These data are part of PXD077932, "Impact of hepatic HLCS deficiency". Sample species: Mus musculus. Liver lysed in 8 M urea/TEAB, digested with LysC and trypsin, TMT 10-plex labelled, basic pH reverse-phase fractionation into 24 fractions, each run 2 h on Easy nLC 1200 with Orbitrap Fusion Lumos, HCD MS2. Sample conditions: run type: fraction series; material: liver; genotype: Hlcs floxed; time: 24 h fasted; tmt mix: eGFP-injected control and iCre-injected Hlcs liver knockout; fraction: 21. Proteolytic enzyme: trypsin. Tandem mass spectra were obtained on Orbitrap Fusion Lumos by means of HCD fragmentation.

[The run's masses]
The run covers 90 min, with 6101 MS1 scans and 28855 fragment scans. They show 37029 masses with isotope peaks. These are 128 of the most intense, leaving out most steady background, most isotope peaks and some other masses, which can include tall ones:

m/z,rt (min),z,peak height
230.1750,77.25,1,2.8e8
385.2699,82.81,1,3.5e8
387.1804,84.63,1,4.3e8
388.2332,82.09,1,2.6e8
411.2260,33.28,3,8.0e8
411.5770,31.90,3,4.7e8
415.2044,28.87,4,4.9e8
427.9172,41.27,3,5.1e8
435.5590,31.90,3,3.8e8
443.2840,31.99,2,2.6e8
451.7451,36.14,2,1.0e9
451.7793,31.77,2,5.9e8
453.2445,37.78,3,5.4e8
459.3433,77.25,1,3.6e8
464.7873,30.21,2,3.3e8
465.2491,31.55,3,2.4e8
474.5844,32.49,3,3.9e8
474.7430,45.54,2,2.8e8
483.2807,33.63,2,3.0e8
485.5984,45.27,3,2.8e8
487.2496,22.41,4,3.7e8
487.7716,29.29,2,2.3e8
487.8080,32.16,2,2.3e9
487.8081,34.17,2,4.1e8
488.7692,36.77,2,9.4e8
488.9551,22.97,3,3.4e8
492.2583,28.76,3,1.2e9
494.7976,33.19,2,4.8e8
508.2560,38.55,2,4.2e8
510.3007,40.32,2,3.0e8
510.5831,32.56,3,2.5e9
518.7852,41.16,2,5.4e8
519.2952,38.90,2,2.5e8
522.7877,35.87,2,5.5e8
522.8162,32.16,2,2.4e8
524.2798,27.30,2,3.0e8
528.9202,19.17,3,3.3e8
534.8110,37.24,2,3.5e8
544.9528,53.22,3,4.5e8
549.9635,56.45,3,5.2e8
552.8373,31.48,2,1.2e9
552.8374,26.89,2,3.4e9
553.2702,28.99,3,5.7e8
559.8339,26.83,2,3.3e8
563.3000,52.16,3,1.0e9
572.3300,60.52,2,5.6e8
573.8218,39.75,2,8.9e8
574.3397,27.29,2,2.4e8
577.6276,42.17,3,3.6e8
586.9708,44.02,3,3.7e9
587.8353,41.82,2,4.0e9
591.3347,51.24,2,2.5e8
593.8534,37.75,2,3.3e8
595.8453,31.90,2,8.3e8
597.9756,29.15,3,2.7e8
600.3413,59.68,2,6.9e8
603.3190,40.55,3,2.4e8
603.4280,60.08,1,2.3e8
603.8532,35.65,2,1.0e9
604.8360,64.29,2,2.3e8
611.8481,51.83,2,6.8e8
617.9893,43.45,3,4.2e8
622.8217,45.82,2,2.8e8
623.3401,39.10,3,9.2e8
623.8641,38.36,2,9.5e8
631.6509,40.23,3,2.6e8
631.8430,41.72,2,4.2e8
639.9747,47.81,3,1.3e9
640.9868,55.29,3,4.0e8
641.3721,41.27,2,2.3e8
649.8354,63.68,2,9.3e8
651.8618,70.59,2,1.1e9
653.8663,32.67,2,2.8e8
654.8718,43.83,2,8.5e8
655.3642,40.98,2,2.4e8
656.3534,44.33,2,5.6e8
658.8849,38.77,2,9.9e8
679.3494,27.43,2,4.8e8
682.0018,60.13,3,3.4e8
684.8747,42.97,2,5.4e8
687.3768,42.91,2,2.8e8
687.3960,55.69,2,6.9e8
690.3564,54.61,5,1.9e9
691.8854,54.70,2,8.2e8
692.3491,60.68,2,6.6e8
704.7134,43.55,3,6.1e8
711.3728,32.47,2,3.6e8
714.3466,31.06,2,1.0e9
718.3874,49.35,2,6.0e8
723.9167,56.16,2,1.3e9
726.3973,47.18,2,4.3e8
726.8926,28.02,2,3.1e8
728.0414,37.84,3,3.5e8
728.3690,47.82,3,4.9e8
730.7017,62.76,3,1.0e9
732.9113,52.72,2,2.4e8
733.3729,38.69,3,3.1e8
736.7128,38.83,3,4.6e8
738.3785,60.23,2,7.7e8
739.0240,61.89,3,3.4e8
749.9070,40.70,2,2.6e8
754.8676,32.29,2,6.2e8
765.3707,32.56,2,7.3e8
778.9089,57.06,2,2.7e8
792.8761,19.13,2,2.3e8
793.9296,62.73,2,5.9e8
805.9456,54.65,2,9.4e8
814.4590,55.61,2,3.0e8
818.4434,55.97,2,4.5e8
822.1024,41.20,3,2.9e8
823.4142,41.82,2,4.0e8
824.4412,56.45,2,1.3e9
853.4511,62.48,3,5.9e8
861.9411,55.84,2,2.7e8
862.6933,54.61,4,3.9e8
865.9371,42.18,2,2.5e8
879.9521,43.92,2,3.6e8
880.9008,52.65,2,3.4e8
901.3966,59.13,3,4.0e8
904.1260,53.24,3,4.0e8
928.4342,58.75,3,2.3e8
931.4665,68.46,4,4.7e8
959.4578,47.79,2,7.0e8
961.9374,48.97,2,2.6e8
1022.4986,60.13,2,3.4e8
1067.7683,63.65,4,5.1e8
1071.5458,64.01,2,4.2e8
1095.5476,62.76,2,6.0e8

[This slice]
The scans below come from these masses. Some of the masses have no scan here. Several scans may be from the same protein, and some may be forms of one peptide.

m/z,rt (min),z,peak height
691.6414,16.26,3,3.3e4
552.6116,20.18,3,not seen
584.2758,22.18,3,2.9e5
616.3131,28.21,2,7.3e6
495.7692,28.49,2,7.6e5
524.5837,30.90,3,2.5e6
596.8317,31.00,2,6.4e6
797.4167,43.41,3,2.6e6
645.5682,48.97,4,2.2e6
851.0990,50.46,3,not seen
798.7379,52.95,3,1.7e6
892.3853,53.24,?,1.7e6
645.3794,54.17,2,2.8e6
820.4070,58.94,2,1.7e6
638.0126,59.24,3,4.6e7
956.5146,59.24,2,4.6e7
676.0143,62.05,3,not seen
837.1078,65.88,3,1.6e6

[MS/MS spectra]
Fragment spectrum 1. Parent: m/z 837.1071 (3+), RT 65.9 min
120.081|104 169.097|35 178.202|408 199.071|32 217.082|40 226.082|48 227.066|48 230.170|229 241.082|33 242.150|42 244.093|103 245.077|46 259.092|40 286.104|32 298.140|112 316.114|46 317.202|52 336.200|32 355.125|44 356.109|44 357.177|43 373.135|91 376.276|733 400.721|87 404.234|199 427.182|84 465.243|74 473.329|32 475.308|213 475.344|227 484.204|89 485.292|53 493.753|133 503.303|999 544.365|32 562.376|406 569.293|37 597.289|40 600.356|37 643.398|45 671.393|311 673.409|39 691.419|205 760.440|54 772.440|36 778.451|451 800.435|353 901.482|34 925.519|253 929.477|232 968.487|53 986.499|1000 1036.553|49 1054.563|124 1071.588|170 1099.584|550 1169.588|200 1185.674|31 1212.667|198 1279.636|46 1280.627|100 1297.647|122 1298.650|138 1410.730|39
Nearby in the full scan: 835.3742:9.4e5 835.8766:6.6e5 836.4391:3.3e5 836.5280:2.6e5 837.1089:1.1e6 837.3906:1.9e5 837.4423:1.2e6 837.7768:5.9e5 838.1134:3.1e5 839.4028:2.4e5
Top candidate: [TMT6plex]-SSVPAEEGLIQDEFSESVK[TMT6plex] (99%)
Protein: Leucyl-cystinyl aminopeptidase (Lnpep, Q8C129)
Interpreted peaks:
* 120.081 = immonium F
* 169.097 = int(PA)
* 199.071 = int(SE-H2O)
* 217.082 = int(SE)
* 227.066 = int(DE-H2O)
* 230.170 = intact tag
* 241.082 = int(EE-H2O)
* 242.150 = int(IQ)
* 244.093 = int(QD)
* 245.077 = int(DE)
* 259.092 = int(EE)
* 298.140 = int(PAE)
* 316.114 = int(EEG)
* 317.202 = b1
* 355.125 = int(QDE-H2O)
* 357.177 = int(IQD)
* 373.135 = int(QDE)
* 376.276 = y1
* 404.234 = b2
* 427.182 = int(PAEE)
* 475.308 = a3
* 475.344 = y2
* 484.204 = int(PAEEG)
* 485.292 = b3-H2O
* 503.303 = b3
* 544.365 = y3-H2O
* 562.376 = y3
* 597.289 = int(PAEEGL)
* 600.356 = b4
* 643.398 = a5
* 671.393 = b5
* 673.409 = y4-H2O
* 691.419 = y4
* 760.440 = y5-H2O
* 772.440 = a6
* 778.451 = y5
* 800.435 = b6
* 901.482 = a7
* 925.519 = y6
* 929.477 = b7
* 968.487 = b8-H2O
* 986.499 = b8
* 1036.553 = y7-H2O
* 1054.563 = y7
* 1071.588 = a9
* 1099.584 = b9
* 1169.588 = y8
* 1212.667 = b10
* 1279.636 = y9-H2O
* 1280.627 = y9-NH3
* 1297.647 = y9
* 1298.650 = y9 isotope
* 1410.730 = y10

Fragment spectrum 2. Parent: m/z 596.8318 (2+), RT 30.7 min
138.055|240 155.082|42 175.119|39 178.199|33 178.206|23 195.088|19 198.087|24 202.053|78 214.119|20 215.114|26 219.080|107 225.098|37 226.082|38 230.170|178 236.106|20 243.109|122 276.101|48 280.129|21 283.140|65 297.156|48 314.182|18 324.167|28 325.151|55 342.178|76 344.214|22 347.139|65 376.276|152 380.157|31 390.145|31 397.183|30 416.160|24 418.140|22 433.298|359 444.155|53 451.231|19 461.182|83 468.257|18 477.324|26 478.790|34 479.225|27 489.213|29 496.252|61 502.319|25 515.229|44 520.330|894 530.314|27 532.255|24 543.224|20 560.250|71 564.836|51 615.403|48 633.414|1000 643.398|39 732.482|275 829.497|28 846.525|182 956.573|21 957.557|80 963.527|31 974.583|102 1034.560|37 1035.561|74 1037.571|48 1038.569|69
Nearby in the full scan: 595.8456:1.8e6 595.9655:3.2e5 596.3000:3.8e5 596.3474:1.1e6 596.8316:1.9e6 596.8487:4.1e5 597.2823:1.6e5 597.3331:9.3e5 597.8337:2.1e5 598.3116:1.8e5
Top candidate: AM[Oxidation]QNVLSGK[TMT6plex] (99%)
Protein: NADH dehydrogenase [ubiquinone] 1 alpha subcomplex subunit 2 (Ndufa2, Q9CQ75)
Interpreted peaks:
* 155.082 = b2-CH4SO
* 214.119 = int(NV)
* 215.114 = int(QN-CO)
* 219.080 = b2
* 230.170 = intact tag
* 243.109 = int(QN)
* 276.101 = int(M[Oxidation]Q)
* 283.140 = b3-CH4SO
* 342.178 = int(QNV)
* 347.139 = b3
* 376.276 = y1
* 390.145 = int(M[Oxidation]QN)
* 397.183 = b4-CH4SO
* 433.298 = y2
* 444.155 = b4-NH3
* 461.182 = b4
* 478.790 = y7-H2O^2+
* 489.213 = int(M[Oxidation]QNV)
* 496.252 = b5-CH4SO
* 502.319 = y3-H2O
* 520.330 = y3
* 532.255 = a5
* 543.224 = b5-NH3
* 560.250 = b5
* 564.836 = precursor-CH4SO^2+
* 615.403 = y4-H2O
* 633.414 = y4
* 732.482 = y5
* 829.497 = y6-NH3
* 846.525 = y6
* 956.573 = y7-H2O
* 957.557 = y7-NH3
* 974.583 = y7

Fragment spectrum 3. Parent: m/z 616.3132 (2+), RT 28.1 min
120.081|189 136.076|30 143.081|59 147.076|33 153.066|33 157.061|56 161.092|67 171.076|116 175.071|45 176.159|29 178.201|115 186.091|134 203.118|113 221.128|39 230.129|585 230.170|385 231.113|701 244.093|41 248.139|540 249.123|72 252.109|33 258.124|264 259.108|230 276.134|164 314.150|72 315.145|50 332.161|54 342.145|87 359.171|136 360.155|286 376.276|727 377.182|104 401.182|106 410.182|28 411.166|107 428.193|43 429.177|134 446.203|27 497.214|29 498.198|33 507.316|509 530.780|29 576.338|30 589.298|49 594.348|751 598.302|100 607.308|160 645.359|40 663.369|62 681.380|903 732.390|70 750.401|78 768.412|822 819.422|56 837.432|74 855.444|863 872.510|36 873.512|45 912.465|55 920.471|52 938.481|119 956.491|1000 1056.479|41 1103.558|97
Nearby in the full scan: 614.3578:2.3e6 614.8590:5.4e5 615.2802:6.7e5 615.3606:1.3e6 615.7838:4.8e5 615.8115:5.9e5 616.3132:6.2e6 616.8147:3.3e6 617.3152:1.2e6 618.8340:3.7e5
Top candidate: QFTSSSSMK[TMT6plex] (99%)
Protein: Keratin, type I cytoskeletal 16 (KRT16, P08779, Homo sapiens) (or a close relative), a common contaminant
Interpreted peaks:
* 120.081 = immonium F
* 147.076 = int(SS-CO)
* 157.061 = int(SS-H2O)
* 175.071 = int(SS)
* 221.128 = int(FT-CO)
* 230.170 = intact tag
* 231.113 = int(FT-H2O)
* 248.139 = a2
* 249.123 = int(FT)
* 258.124 = b2-H2O
* 259.108 = b2-NH3
* 276.134 = b2
* 359.171 = b3-H2O
* 360.155 = b3-NH3
* 376.276 = y1
* 377.182 = b3
* 446.203 = b4-H2O
* 507.316 = y2
* 576.338 = y3-H2O
* 594.348 = y3
* 607.308 = precursor-H2O^2+
* 663.369 = y4-H2O
* 681.380 = y4
* 750.401 = y5-H2O
* 768.412 = y5
* 837.432 = y6-H2O
* 855.444 = y6
* 938.481 = y7-H2O
* 956.491 = y7
* 1103.558 = y8

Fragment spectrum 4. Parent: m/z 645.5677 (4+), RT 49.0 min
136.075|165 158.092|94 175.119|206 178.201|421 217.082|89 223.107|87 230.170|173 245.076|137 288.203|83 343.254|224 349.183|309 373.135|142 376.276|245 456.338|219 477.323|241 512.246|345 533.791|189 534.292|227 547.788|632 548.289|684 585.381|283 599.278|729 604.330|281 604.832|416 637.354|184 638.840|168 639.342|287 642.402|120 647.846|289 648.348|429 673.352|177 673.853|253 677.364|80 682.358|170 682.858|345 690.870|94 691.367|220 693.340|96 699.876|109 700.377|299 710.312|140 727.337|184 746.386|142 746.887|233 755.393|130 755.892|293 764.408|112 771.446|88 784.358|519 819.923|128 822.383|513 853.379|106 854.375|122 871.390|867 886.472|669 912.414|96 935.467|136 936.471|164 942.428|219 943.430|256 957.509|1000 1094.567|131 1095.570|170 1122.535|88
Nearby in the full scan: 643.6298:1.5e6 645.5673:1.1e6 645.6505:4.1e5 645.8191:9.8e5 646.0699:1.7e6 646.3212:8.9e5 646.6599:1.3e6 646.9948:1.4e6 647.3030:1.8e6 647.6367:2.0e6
Top candidate: [TMT6plex]-LLEGEDAHLSSQQASGQSYSSR (99%)
Protein: Keratin, type I cytoskeletal 16 (KRT16, P08779, Homo sapiens) (or a close relative), a common contaminant
Interpreted peaks:
* 136.075 = immonium Y
* 158.092 = y1-NH3
* 175.119 = y1
* 217.082 = int(ED-CO)
* 230.170 = intact tag
* 245.076 = int(ED)
* 343.254 = b1
* 349.183 = y3
* 373.135 = int(GEDA)
* 456.338 = b2
* 512.246 = y4
* 547.788 = b8^2+
* 548.289 = b8^2+ isotope
* 585.381 = b3
* 599.278 = y5
* 604.330 = b9^2+
* 604.832 = b9^2+ isotope
* 638.840 = b10-H2O^2+
* 642.402 = b4
* 647.846 = b10^2+
* 648.348 = b10^2+ isotope
* 682.358 = b11-H2O^2+
* 691.367 = b11^2+
* 710.312 = y6-NH3
* 727.337 = y6
* 746.386 = b12-H2O^2+
* 746.887 = b12-H2O^2+ isotope
* 755.393 = b12^2+
* 771.446 = b5
* 784.358 = y7
* 853.379 = y8-H2O
* 871.390 = y8
* 886.472 = b6
* 942.428 = y9
* 943.430 = y9 isotope
* 957.509 = b7
* 1094.567 = b8
* 1095.570 = b8 isotope

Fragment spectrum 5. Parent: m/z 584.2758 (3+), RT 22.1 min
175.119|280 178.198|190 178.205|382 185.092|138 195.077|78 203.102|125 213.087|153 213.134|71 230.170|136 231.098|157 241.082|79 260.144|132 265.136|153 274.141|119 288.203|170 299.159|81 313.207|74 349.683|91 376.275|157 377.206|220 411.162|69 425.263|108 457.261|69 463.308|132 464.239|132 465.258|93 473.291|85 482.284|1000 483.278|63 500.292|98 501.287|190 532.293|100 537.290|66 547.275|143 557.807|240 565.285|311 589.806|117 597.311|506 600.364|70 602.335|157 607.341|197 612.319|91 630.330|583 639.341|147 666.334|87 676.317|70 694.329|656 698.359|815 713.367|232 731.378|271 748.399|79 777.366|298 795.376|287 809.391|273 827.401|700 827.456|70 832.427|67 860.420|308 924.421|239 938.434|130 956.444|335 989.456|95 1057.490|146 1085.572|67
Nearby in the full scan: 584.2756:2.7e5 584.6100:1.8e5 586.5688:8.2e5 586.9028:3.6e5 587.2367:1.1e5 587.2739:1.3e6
Top candidate: [TMT6plex]-M[Oxidation]STETEETDGHLR (99%)
Protein: Ubiquitin carboxyl-terminal hydrolase 15 (Usp15, Q8R5H1)
Interpreted peaks:
* 175.119 = y1
* 203.102 = int(TE-CO)
* 213.087 = int(TE-H2O)
* 213.134 = y3^2+
* 230.170 = intact tag
* 231.098 = int(TE)
* 288.203 = y2
* 299.159 = y5^2+
* 349.683 = y6^2+
* 377.206 = b1
* 411.162 = int(TDGH)
* 425.263 = y3
* 464.239 = b2
* 465.258 = y4-NH3
* 482.284 = y4
* 501.287 = b3-CH4SO
* 537.290 = a3
* 547.275 = b3-H2O
* 565.285 = b3
* 597.311 = y5
* 630.330 = b4-CH4SO
* 666.334 = a4
* 676.317 = b4-H2O
* 694.329 = b4
* 698.359 = y6
* 731.378 = b5-CH4SO
* 777.366 = b5-H2O
* 795.376 = b5
* 809.391 = y7-H2O
* 827.401 = y7
* 860.420 = b6-CH4SO
* 924.421 = b6
* 938.434 = y8-H2O
* 956.444 = y8
* 989.456 = b7-CH4SO
* 1057.490 = y9

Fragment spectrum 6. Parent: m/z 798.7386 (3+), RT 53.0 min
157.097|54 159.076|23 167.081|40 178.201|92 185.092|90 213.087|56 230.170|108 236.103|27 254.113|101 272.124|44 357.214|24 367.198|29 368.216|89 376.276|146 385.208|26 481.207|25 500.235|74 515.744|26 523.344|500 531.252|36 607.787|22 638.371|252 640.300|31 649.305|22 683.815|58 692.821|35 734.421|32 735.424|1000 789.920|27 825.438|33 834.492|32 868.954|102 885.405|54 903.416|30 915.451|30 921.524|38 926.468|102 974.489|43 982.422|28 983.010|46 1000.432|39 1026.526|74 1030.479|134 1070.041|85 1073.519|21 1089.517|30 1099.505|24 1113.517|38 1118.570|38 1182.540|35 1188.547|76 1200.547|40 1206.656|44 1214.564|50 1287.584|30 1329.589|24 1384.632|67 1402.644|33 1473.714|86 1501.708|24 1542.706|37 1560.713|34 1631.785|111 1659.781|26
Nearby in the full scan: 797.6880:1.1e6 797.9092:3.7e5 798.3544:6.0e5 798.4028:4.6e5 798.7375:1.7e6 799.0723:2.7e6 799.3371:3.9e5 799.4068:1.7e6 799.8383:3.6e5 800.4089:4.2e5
Top candidate: SAPSSLDSATRDPSTSVPDFK[TMT6plex] (99%)
Protein: Serine/threonine-protein phosphatase 6 regulatory subunit 1 (Ppp6r1, Q7TSI3)
Interpreted peaks:
* 157.097 = int(PS-CO)
* 159.076 = b2
* 167.081 = int(PS-H2O)
* 185.092 = int(PS)
* 213.087 = int(DP)
* 230.170 = intact tag
* 254.113 = int(PSS-H2O)
* 272.124 = int(PSS)
* 368.216 = y4^2+
* 376.276 = y1
* 385.208 = int(PSSL)
* 500.235 = int(PSSLD)
* 523.344 = y2
* 638.371 = y3
* 735.424 = y4
* 789.920 = y12^2+
* 825.438 = y13^2+
* 834.492 = y5
* 868.954 = y14^2+
* 921.524 = y6
* 926.468 = y15^2+
* 974.489 = y16-NH3^2+
* 983.010 = y16^2+
* 1026.526 = y17^2+
* 1070.041 = y18^2+
* 1073.519 = b11
* 1118.570 = y19^2+
* 1188.547 = b12
* 1206.656 = y9
* 1542.706 = b16-H2O
* 1560.713 = b16
* 1631.785 = a17
* 1659.781 = b17

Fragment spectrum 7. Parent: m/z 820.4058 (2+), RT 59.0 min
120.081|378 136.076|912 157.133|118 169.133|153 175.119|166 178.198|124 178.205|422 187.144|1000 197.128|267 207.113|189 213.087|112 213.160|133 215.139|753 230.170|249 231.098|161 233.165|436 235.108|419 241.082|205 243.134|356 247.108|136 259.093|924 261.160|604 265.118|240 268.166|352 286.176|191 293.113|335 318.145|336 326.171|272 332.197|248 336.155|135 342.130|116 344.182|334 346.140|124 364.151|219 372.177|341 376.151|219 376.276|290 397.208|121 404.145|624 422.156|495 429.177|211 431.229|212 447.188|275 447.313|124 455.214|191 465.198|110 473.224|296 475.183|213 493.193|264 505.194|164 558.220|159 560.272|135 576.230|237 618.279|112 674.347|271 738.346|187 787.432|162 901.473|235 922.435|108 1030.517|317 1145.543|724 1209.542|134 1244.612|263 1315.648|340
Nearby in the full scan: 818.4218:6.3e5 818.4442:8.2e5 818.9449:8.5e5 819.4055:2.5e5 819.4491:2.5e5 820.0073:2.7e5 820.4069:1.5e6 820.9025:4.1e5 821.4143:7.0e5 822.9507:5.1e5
Top candidate: IFAVDENLSSIM[Oxidation]ER (45%)
Protein: Ubiquitin carboxyl-terminal hydrolase 15 (Usp15, Q8R5H1), if the peptide is right
Interpreted peaks:
* 120.081 = immonium F
* 175.119 = y1
* 233.165 = a2
* 261.160 = b2
* 332.197 = b3
* 674.347 = y6-CH4SO
* 738.346 = y6
* 787.432 = y7-CH4SO
* 901.473 = y8-CH4SO
* 1030.517 = y9-CH4SO
* 1145.543 = y10-CH4SO
* 1209.542 = y10
* 1244.612 = y11-CH4SO
* 1315.648 = y12-CH4SO

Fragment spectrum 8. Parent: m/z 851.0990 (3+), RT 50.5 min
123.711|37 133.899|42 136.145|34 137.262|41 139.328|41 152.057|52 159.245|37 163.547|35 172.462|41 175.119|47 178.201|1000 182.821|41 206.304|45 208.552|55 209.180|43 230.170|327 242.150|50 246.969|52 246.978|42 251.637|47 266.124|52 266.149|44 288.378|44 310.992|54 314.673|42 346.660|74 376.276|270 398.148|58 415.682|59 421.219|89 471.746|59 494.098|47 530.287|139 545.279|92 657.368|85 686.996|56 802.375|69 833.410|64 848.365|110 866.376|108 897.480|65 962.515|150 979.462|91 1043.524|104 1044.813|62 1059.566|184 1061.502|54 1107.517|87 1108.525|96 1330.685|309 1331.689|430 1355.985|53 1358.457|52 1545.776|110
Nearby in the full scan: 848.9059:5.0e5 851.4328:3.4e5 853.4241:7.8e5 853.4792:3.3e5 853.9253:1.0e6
Top candidate: [TMT6plex]-EADM[Oxidation]SSIQIPSSPPAHGSPQLR isolated at M+1 (90%)
Protein: Serine/threonine-protein phosphatase 6 regulatory subunit 1 (Ppp6r1, Q7TSI3)
Interpreted peaks:
* 175.119 = y1
* 230.170 = intact tag
* 266.124 = int(AHG)
* 266.149 = int(PPA)
* 530.287 = y10^2+
* 545.279 = b3
* 657.368 = y6
* 802.375 = b6-CH4SO
* 848.365 = b6-H2O
* 866.376 = b6
* 962.515 = y9
* 979.462 = b7
* 1043.524 = b8-CH4SO
* 1059.566 = y10
* 1107.517 = b8
* 1108.525 = b8 isotope
* 1330.685 = y13
* 1331.689 = y13 isotope

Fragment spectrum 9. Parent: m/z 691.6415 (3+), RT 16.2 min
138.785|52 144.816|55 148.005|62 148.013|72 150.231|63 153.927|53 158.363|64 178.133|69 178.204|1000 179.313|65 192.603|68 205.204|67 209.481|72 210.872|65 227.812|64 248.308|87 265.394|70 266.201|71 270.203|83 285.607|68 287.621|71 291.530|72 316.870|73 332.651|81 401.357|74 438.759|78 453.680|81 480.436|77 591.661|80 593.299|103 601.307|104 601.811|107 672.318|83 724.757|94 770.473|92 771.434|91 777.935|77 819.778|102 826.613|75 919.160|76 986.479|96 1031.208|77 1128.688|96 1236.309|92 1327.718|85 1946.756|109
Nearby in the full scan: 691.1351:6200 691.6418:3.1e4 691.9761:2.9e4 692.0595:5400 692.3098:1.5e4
Top candidate: no confident match

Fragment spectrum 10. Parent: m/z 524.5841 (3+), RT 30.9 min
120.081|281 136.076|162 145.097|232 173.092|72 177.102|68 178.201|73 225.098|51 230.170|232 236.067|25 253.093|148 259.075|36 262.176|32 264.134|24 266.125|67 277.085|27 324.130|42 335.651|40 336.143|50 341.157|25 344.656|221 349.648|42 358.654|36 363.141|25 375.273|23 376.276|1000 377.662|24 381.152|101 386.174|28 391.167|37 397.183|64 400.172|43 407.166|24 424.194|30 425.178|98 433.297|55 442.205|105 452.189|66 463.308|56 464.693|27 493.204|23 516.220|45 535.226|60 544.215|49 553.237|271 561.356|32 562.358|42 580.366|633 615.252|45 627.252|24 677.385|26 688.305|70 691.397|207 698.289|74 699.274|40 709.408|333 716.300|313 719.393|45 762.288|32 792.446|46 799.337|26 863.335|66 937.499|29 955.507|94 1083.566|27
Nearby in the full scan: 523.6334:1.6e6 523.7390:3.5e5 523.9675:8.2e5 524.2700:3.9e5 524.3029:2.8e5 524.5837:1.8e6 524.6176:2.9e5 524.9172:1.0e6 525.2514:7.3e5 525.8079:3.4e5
Top candidate: TADHQYM[Oxidation]EGFK[TMT6plex] (99%)
Protein: Hsp90 co-chaperone Cdc37 (Cdc37, Q61081)
Interpreted peaks:
* 120.081 = immonium F
* 136.076 = immonium Y
* 145.097 = a2
* 173.092 = b2
* 225.098 = int(DH-CO)
* 230.170 = intact tag
* 253.093 = int(DH)
* 259.075 = int(M[Oxidation]E-H2O)
* 262.176 = y2^2+
* 266.125 = int(HQ)
* 277.085 = int(M[Oxidation]E)
* 324.130 = int(ADH)
* 349.648 = b6-H2O^2+
* 358.654 = b6^2+
* 376.276 = y1
* 381.152 = int(DHQ)
* 397.183 = a4
* 407.166 = b4-H2O
* 425.178 = b4
* 452.189 = int(ADHQ)
* 535.226 = b5-H2O
* 544.215 = int(DHQY)
* 553.237 = b5
* 562.358 = y3-H2O
* 580.366 = y3
* 688.305 = a6
* 691.397 = y4-H2O
* 698.289 = b6-H2O
* 699.274 = b6-NH3
* 709.408 = y4
* 716.300 = b6
* 792.446 = y5-CH4SO
* 799.337 = b7-CH4SO
* 863.335 = b7
* 955.507 = y6-CH4SO
* 1083.566 = y7-CH4SO

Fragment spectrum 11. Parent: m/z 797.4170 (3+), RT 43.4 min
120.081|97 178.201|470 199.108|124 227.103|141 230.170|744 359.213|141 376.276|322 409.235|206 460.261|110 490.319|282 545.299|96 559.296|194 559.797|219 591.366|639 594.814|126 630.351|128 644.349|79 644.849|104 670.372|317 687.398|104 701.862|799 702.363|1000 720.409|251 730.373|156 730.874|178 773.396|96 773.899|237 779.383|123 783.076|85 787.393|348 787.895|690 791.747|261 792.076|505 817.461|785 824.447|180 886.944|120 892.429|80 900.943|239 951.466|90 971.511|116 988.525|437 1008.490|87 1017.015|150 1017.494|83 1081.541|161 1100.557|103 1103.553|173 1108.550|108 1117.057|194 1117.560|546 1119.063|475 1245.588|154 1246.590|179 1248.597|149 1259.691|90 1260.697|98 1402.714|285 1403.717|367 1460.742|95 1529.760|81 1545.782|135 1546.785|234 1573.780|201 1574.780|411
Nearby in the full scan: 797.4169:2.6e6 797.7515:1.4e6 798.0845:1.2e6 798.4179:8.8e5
Top candidate: [TMT6plex]-ETARPGFEAVDGNPETNK[TMT6plex] (98%)
Protein: Golgi-specific brefeldin A-resistance guanine nucleotide exchange factor 1 (Gbf1, Q6DFZ1)
Interpreted peaks:
* 120.081 = immonium F
* 199.108 = int(PE-CO)
* 227.103 = int(PE)
* 230.170 = intact tag
* 359.213 = b1
* 376.276 = y1
* 409.235 = y5^2+
* 460.261 = b2
* 490.319 = y2
* 559.296 = b8^2+
* 559.797 = b8^2+ isotope
* 591.366 = y3
* 594.814 = b9^2+
* 644.349 = b10^2+
* 644.849 = b10^2+ isotope
* 670.372 = b4-NH3
* 687.398 = b4
* 701.862 = b11^2+
* 702.363 = b11^2+ isotope
* 720.409 = y4
* 730.373 = b12^2+
* 730.874 = b12^2+ isotope
* 787.393 = b13^2+
* 791.747 = precursor-NH3^3+
* 792.076 = precursor-NH3^3+ isotope
* 817.461 = y5
* 824.447 = b6-NH3
* 971.511 = b7-NH3
* 1100.557 = b8-NH3
* 1103.553 = y8
* 1402.714 = b11
* 1403.717 = b11 isotope
* 1545.782 = a13
* 1546.785 = a13 isotope
* 1573.780 = b13

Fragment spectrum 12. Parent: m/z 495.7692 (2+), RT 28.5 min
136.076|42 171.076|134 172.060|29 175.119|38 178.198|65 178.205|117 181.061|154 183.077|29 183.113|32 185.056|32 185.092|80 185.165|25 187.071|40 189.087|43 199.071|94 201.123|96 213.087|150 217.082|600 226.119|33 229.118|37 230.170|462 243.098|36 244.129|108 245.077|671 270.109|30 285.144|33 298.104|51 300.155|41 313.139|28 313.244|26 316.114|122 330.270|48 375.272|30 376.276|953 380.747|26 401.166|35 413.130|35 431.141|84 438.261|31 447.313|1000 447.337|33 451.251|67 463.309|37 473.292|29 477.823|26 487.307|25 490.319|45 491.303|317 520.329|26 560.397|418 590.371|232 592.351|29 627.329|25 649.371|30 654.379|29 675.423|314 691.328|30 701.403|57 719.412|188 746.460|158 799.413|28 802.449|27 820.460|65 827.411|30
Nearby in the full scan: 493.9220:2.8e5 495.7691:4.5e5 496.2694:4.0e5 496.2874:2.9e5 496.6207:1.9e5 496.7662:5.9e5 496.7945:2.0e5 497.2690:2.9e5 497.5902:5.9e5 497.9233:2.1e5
Top candidate: DEADLAK[TMT6plex] (99%)
Protein: ATP-dependent RNA helicase DHX29 (Dhx29, Q6PGC1)
Interpreted peaks:
* 187.071 = int(AD)
* 201.123 = int(DL-CO)
* 217.082 = a2
* 229.118 = int(DL)
* 230.170 = intact tag
* 245.077 = b2
* 298.104 = b3-H2O
* 300.155 = int(ADL)
* 316.114 = b3
* 376.276 = y1
* 413.130 = b4-H2O
* 431.141 = b4
* 447.313 = y2
* 560.397 = y3
* 675.423 = y4
* 746.460 = y5

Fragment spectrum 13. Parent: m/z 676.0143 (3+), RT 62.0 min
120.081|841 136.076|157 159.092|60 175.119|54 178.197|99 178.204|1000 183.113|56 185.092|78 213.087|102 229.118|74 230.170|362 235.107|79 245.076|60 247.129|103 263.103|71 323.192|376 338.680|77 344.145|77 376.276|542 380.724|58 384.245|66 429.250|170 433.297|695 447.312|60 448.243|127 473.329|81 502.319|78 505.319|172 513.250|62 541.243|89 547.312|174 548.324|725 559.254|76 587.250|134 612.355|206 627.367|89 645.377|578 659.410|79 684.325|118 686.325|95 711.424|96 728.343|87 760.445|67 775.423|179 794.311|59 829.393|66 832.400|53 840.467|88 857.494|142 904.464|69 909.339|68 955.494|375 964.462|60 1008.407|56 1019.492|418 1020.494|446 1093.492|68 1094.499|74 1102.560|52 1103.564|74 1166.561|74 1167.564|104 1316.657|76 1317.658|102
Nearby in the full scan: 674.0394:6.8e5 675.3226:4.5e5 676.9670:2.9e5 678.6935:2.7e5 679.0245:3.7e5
Top candidate: [TMT6plex]-AM[Oxidation]VEVEDFVDPN[Deamidated]GK[TMT6plex] isolated at M+1 (90%)
Protein: Golgi-specific brefeldin A-resistance guanine nucleotide exchange factor 1 (Gbf1, Q6DFZ1)
Interpreted peaks:
* 120.081 = immonium F
* 185.092 = int(DP-CO)
* 213.087 = int(DP)
* 229.118 = int(VE)
* 230.170 = intact tag
* 235.107 = int(DF-CO)
* 245.076 = int(ED)
* 263.103 = int(DF)
* 323.192 = y4^2+
* 344.145 = int(VED)
* 376.276 = y1
* 384.245 = b2-CH4SO
* 433.297 = y2
* 448.243 = b2
* 547.312 = b3
* 548.324 = y3
* 612.355 = b4-CH4SO
* 627.367 = y4-H2O
* 645.377 = y4
* 711.424 = b5-CH4SO
* 775.423 = b5
* 840.467 = b6-CH4SO
* 904.464 = b6
* 955.494 = b7-CH4SO
* 1019.492 = b7
* 1020.494 = b7 isotope
* 1102.560 = b8-CH4SO
* 1103.564 = y8-H2O
* 1166.561 = b8
* 1167.564 = b8 isotope
* 1316.657 = b10-CH4SO
* 1317.658 = b10-CH4SO isotope

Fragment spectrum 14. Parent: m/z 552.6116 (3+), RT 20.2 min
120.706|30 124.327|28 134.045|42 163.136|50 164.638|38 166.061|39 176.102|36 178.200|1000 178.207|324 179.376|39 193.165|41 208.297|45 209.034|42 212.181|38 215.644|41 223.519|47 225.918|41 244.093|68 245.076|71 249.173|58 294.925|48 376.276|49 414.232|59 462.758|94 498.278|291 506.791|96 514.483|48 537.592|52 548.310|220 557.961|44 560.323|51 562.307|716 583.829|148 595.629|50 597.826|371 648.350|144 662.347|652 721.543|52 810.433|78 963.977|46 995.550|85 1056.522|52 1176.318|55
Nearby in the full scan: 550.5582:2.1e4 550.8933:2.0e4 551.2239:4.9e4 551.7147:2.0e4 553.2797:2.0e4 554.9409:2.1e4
Top candidate: [TMT6plex]-SRPQEPAQAEAQD (99%)
Protein: Probable ATP-dependent RNA helicase DDX49 (Ddx49, Q4FZF3)
Interpreted peaks:
* 134.045 = y1
* 244.093 = y2-H2O
* 245.076 = y2-NH3
* 414.232 = b5^2+
* 462.758 = b6^2+
* 498.278 = b7^2+
* 562.307 = b8^2+
* 597.826 = b9^2+
* 662.347 = b10^2+
* 810.433 = b5-NH3
* 995.550 = b7

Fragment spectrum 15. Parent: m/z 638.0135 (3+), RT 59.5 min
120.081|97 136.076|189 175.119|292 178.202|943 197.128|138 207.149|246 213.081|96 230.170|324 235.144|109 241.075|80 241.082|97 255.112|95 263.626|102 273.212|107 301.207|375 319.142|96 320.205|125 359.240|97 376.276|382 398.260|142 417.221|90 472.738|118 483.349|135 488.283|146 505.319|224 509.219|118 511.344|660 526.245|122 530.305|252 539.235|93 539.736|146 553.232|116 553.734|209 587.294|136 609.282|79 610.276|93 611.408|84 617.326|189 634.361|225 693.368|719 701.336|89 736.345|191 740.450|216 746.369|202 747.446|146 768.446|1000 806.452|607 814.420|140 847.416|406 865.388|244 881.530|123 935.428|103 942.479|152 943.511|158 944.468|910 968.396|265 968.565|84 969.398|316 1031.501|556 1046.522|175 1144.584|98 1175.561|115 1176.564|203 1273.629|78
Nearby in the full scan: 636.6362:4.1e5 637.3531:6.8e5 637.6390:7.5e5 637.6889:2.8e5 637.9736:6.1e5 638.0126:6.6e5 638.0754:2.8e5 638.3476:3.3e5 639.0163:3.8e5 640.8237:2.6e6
Top candidate: [TMT6plex]-APLQELSPTEEEALR (99%)
Protein: 4-hydroxy-2-oxoglutarate aldolase, mitochondrial (Hoga1, Q9DCU9)
Interpreted peaks:
* 175.119 = y1
* 230.170 = intact tag
* 273.212 = a1
* 301.207 = b1
* 359.240 = y3
* 398.260 = b2
* 472.738 = y8^2+
* 483.349 = a3
* 488.283 = y4
* 511.344 = b3
* 617.326 = y5
* 740.450 = a5
* 746.369 = y6
* 768.446 = b5
* 847.416 = y7
* 881.530 = b6
* 944.468 = y8
* 968.565 = b7
* 1031.501 = y9
* 1144.584 = y10
* 1273.629 = y11

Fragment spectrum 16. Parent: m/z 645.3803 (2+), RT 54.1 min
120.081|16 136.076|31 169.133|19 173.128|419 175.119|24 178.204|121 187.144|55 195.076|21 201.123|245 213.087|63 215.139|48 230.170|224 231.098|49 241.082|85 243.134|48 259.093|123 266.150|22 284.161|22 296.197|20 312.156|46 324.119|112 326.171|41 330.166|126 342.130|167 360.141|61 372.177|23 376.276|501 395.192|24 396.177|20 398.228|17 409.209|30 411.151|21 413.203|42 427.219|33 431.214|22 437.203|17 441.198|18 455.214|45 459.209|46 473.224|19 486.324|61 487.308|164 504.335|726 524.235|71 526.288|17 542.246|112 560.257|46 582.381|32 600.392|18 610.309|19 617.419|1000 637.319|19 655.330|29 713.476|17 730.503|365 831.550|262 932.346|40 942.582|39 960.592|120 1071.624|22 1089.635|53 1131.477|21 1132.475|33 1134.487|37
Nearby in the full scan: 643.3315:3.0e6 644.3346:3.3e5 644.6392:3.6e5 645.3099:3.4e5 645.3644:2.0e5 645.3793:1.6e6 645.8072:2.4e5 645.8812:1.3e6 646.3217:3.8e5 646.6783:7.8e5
Top candidate: SLEETIIQK[TMT6plex] (99%)
Protein: Golgi-specific brefeldin A-resistance guanine nucleotide exchange factor 1 (Gbf1, Q6DFZ1)
Interpreted peaks:
* 173.128 = a2
* 187.144 = int(TI-CO)
* 201.123 = b2
* 213.087 = int(ET-H2O)
* 215.139 = int(TI)
* 230.170 = intact tag
* 231.098 = int(ET)
* 241.082 = int(EE-H2O)
* 243.134 = int(LE)
* 259.093 = int(EE)
* 312.156 = b3-H2O
* 330.166 = b3
* 342.130 = int(EET-H2O)
* 360.141 = int(EET)
* 372.177 = int(LEE)
* 376.276 = y1
* 431.214 = a4
* 441.198 = b4-H2O
* 459.209 = b4
* 473.224 = int(LEET)
* 486.324 = y2-H2O
* 487.308 = y2-NH3
* 504.335 = y2
* 542.246 = b5-H2O
* 560.257 = b5
* 600.392 = y3-NH3
* 617.419 = y3
* 655.330 = b6-H2O
* 713.476 = y4-NH3
* 730.503 = y4
* 831.550 = y5
* 942.582 = y6-H2O
* 960.592 = y6
* 1071.624 = y7-H2O
* 1089.635 = y7

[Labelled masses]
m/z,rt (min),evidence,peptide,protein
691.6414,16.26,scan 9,unknown,-
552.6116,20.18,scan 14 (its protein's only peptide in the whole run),[TMT6plex]-SRPQEPAQAEAQD,Ddx49 (rests on one peptide)
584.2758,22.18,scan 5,[TMT6plex]-M[Oxidation]STETEETDGHLR,Usp15
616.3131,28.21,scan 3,QFTSSSSMK[TMT6plex],"KRT16 of Homo sapiens (or a close relative), a contaminant"
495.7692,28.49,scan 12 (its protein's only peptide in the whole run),DEADLAK[TMT6plex],Dhx29 (rests on one peptide)
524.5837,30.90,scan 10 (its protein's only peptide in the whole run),TADHQYM[Oxidation]EGFK[TMT6plex],Cdc37 (rests on one peptide)
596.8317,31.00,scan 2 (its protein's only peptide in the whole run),AM[Oxidation]QNVLSGK[TMT6plex],Ndufa2 (rests on one peptide)
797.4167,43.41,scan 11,[TMT6plex]-ETARPGFEAVDGNPETNK[TMT6plex],Gbf1
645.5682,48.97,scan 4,[TMT6plex]-LLEGEDAHLSSQQASGQSYSSR,"KRT16 of Homo sapiens (or a close relative), a contaminant"
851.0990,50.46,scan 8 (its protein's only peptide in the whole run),[TMT6plex]-EADM[Oxidation]SSIQIPSSPPAHGSPQLR isolated at M+1,Ppp6r1 (rests on one peptide)
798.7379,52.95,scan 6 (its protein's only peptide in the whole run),SAPSSLDSATRDPSTSVPDFK[TMT6plex],Ppp6r1 (rests on one peptide)
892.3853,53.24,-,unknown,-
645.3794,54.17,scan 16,SLEETIIQK[TMT6plex],Gbf1
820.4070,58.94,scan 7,IFAVDENLSSIM[Oxidation]ER (only a guess),"Usp15, if the peptide is right"
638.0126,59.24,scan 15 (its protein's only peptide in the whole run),[TMT6plex]-APLQELSPTEEEALR,Hoga1 (rests on one peptide)
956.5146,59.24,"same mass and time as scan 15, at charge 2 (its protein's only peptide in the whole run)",[TMT6plex]-APLQELSPTEEEALR,Hoga1 (rests on one peptide)
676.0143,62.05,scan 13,[TMT6plex]-AM[Oxidation]VEVEDFVDPN[Deamidated]GK[TMT6plex] isolated at M+1,Gbf1
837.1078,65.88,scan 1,[TMT6plex]-SSVPAEEGLIQDEFSESVK[TMT6plex],Lnpep

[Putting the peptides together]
- Scans 3 and 4: 2 peptides of Keratin, type I cytoskeletal 16 (KRT16, P08779, Homo sapiens), a common contaminant. These scans cover residues 7-15 and 420-441 of its 473 residues. 1 of the peptides could also come from a close relative.
- Scans 6 and 8: 2 peptides of Serine/threonine-protein phosphatase 6 regulatory subunit 1 (Ppp6r1, Q7TSI3). These scans cover residues 728-749 and 793-813 of its 856 residues.
- Scans 11, 13 and 16: 3 peptides of Golgi-specific brefeldin A-resistance guanine nucleotide exchange factor 1 (Gbf1, Q6DFZ1). These scans cover residues 607-624, 945-953 and 1046-1059 of its 1861 residues.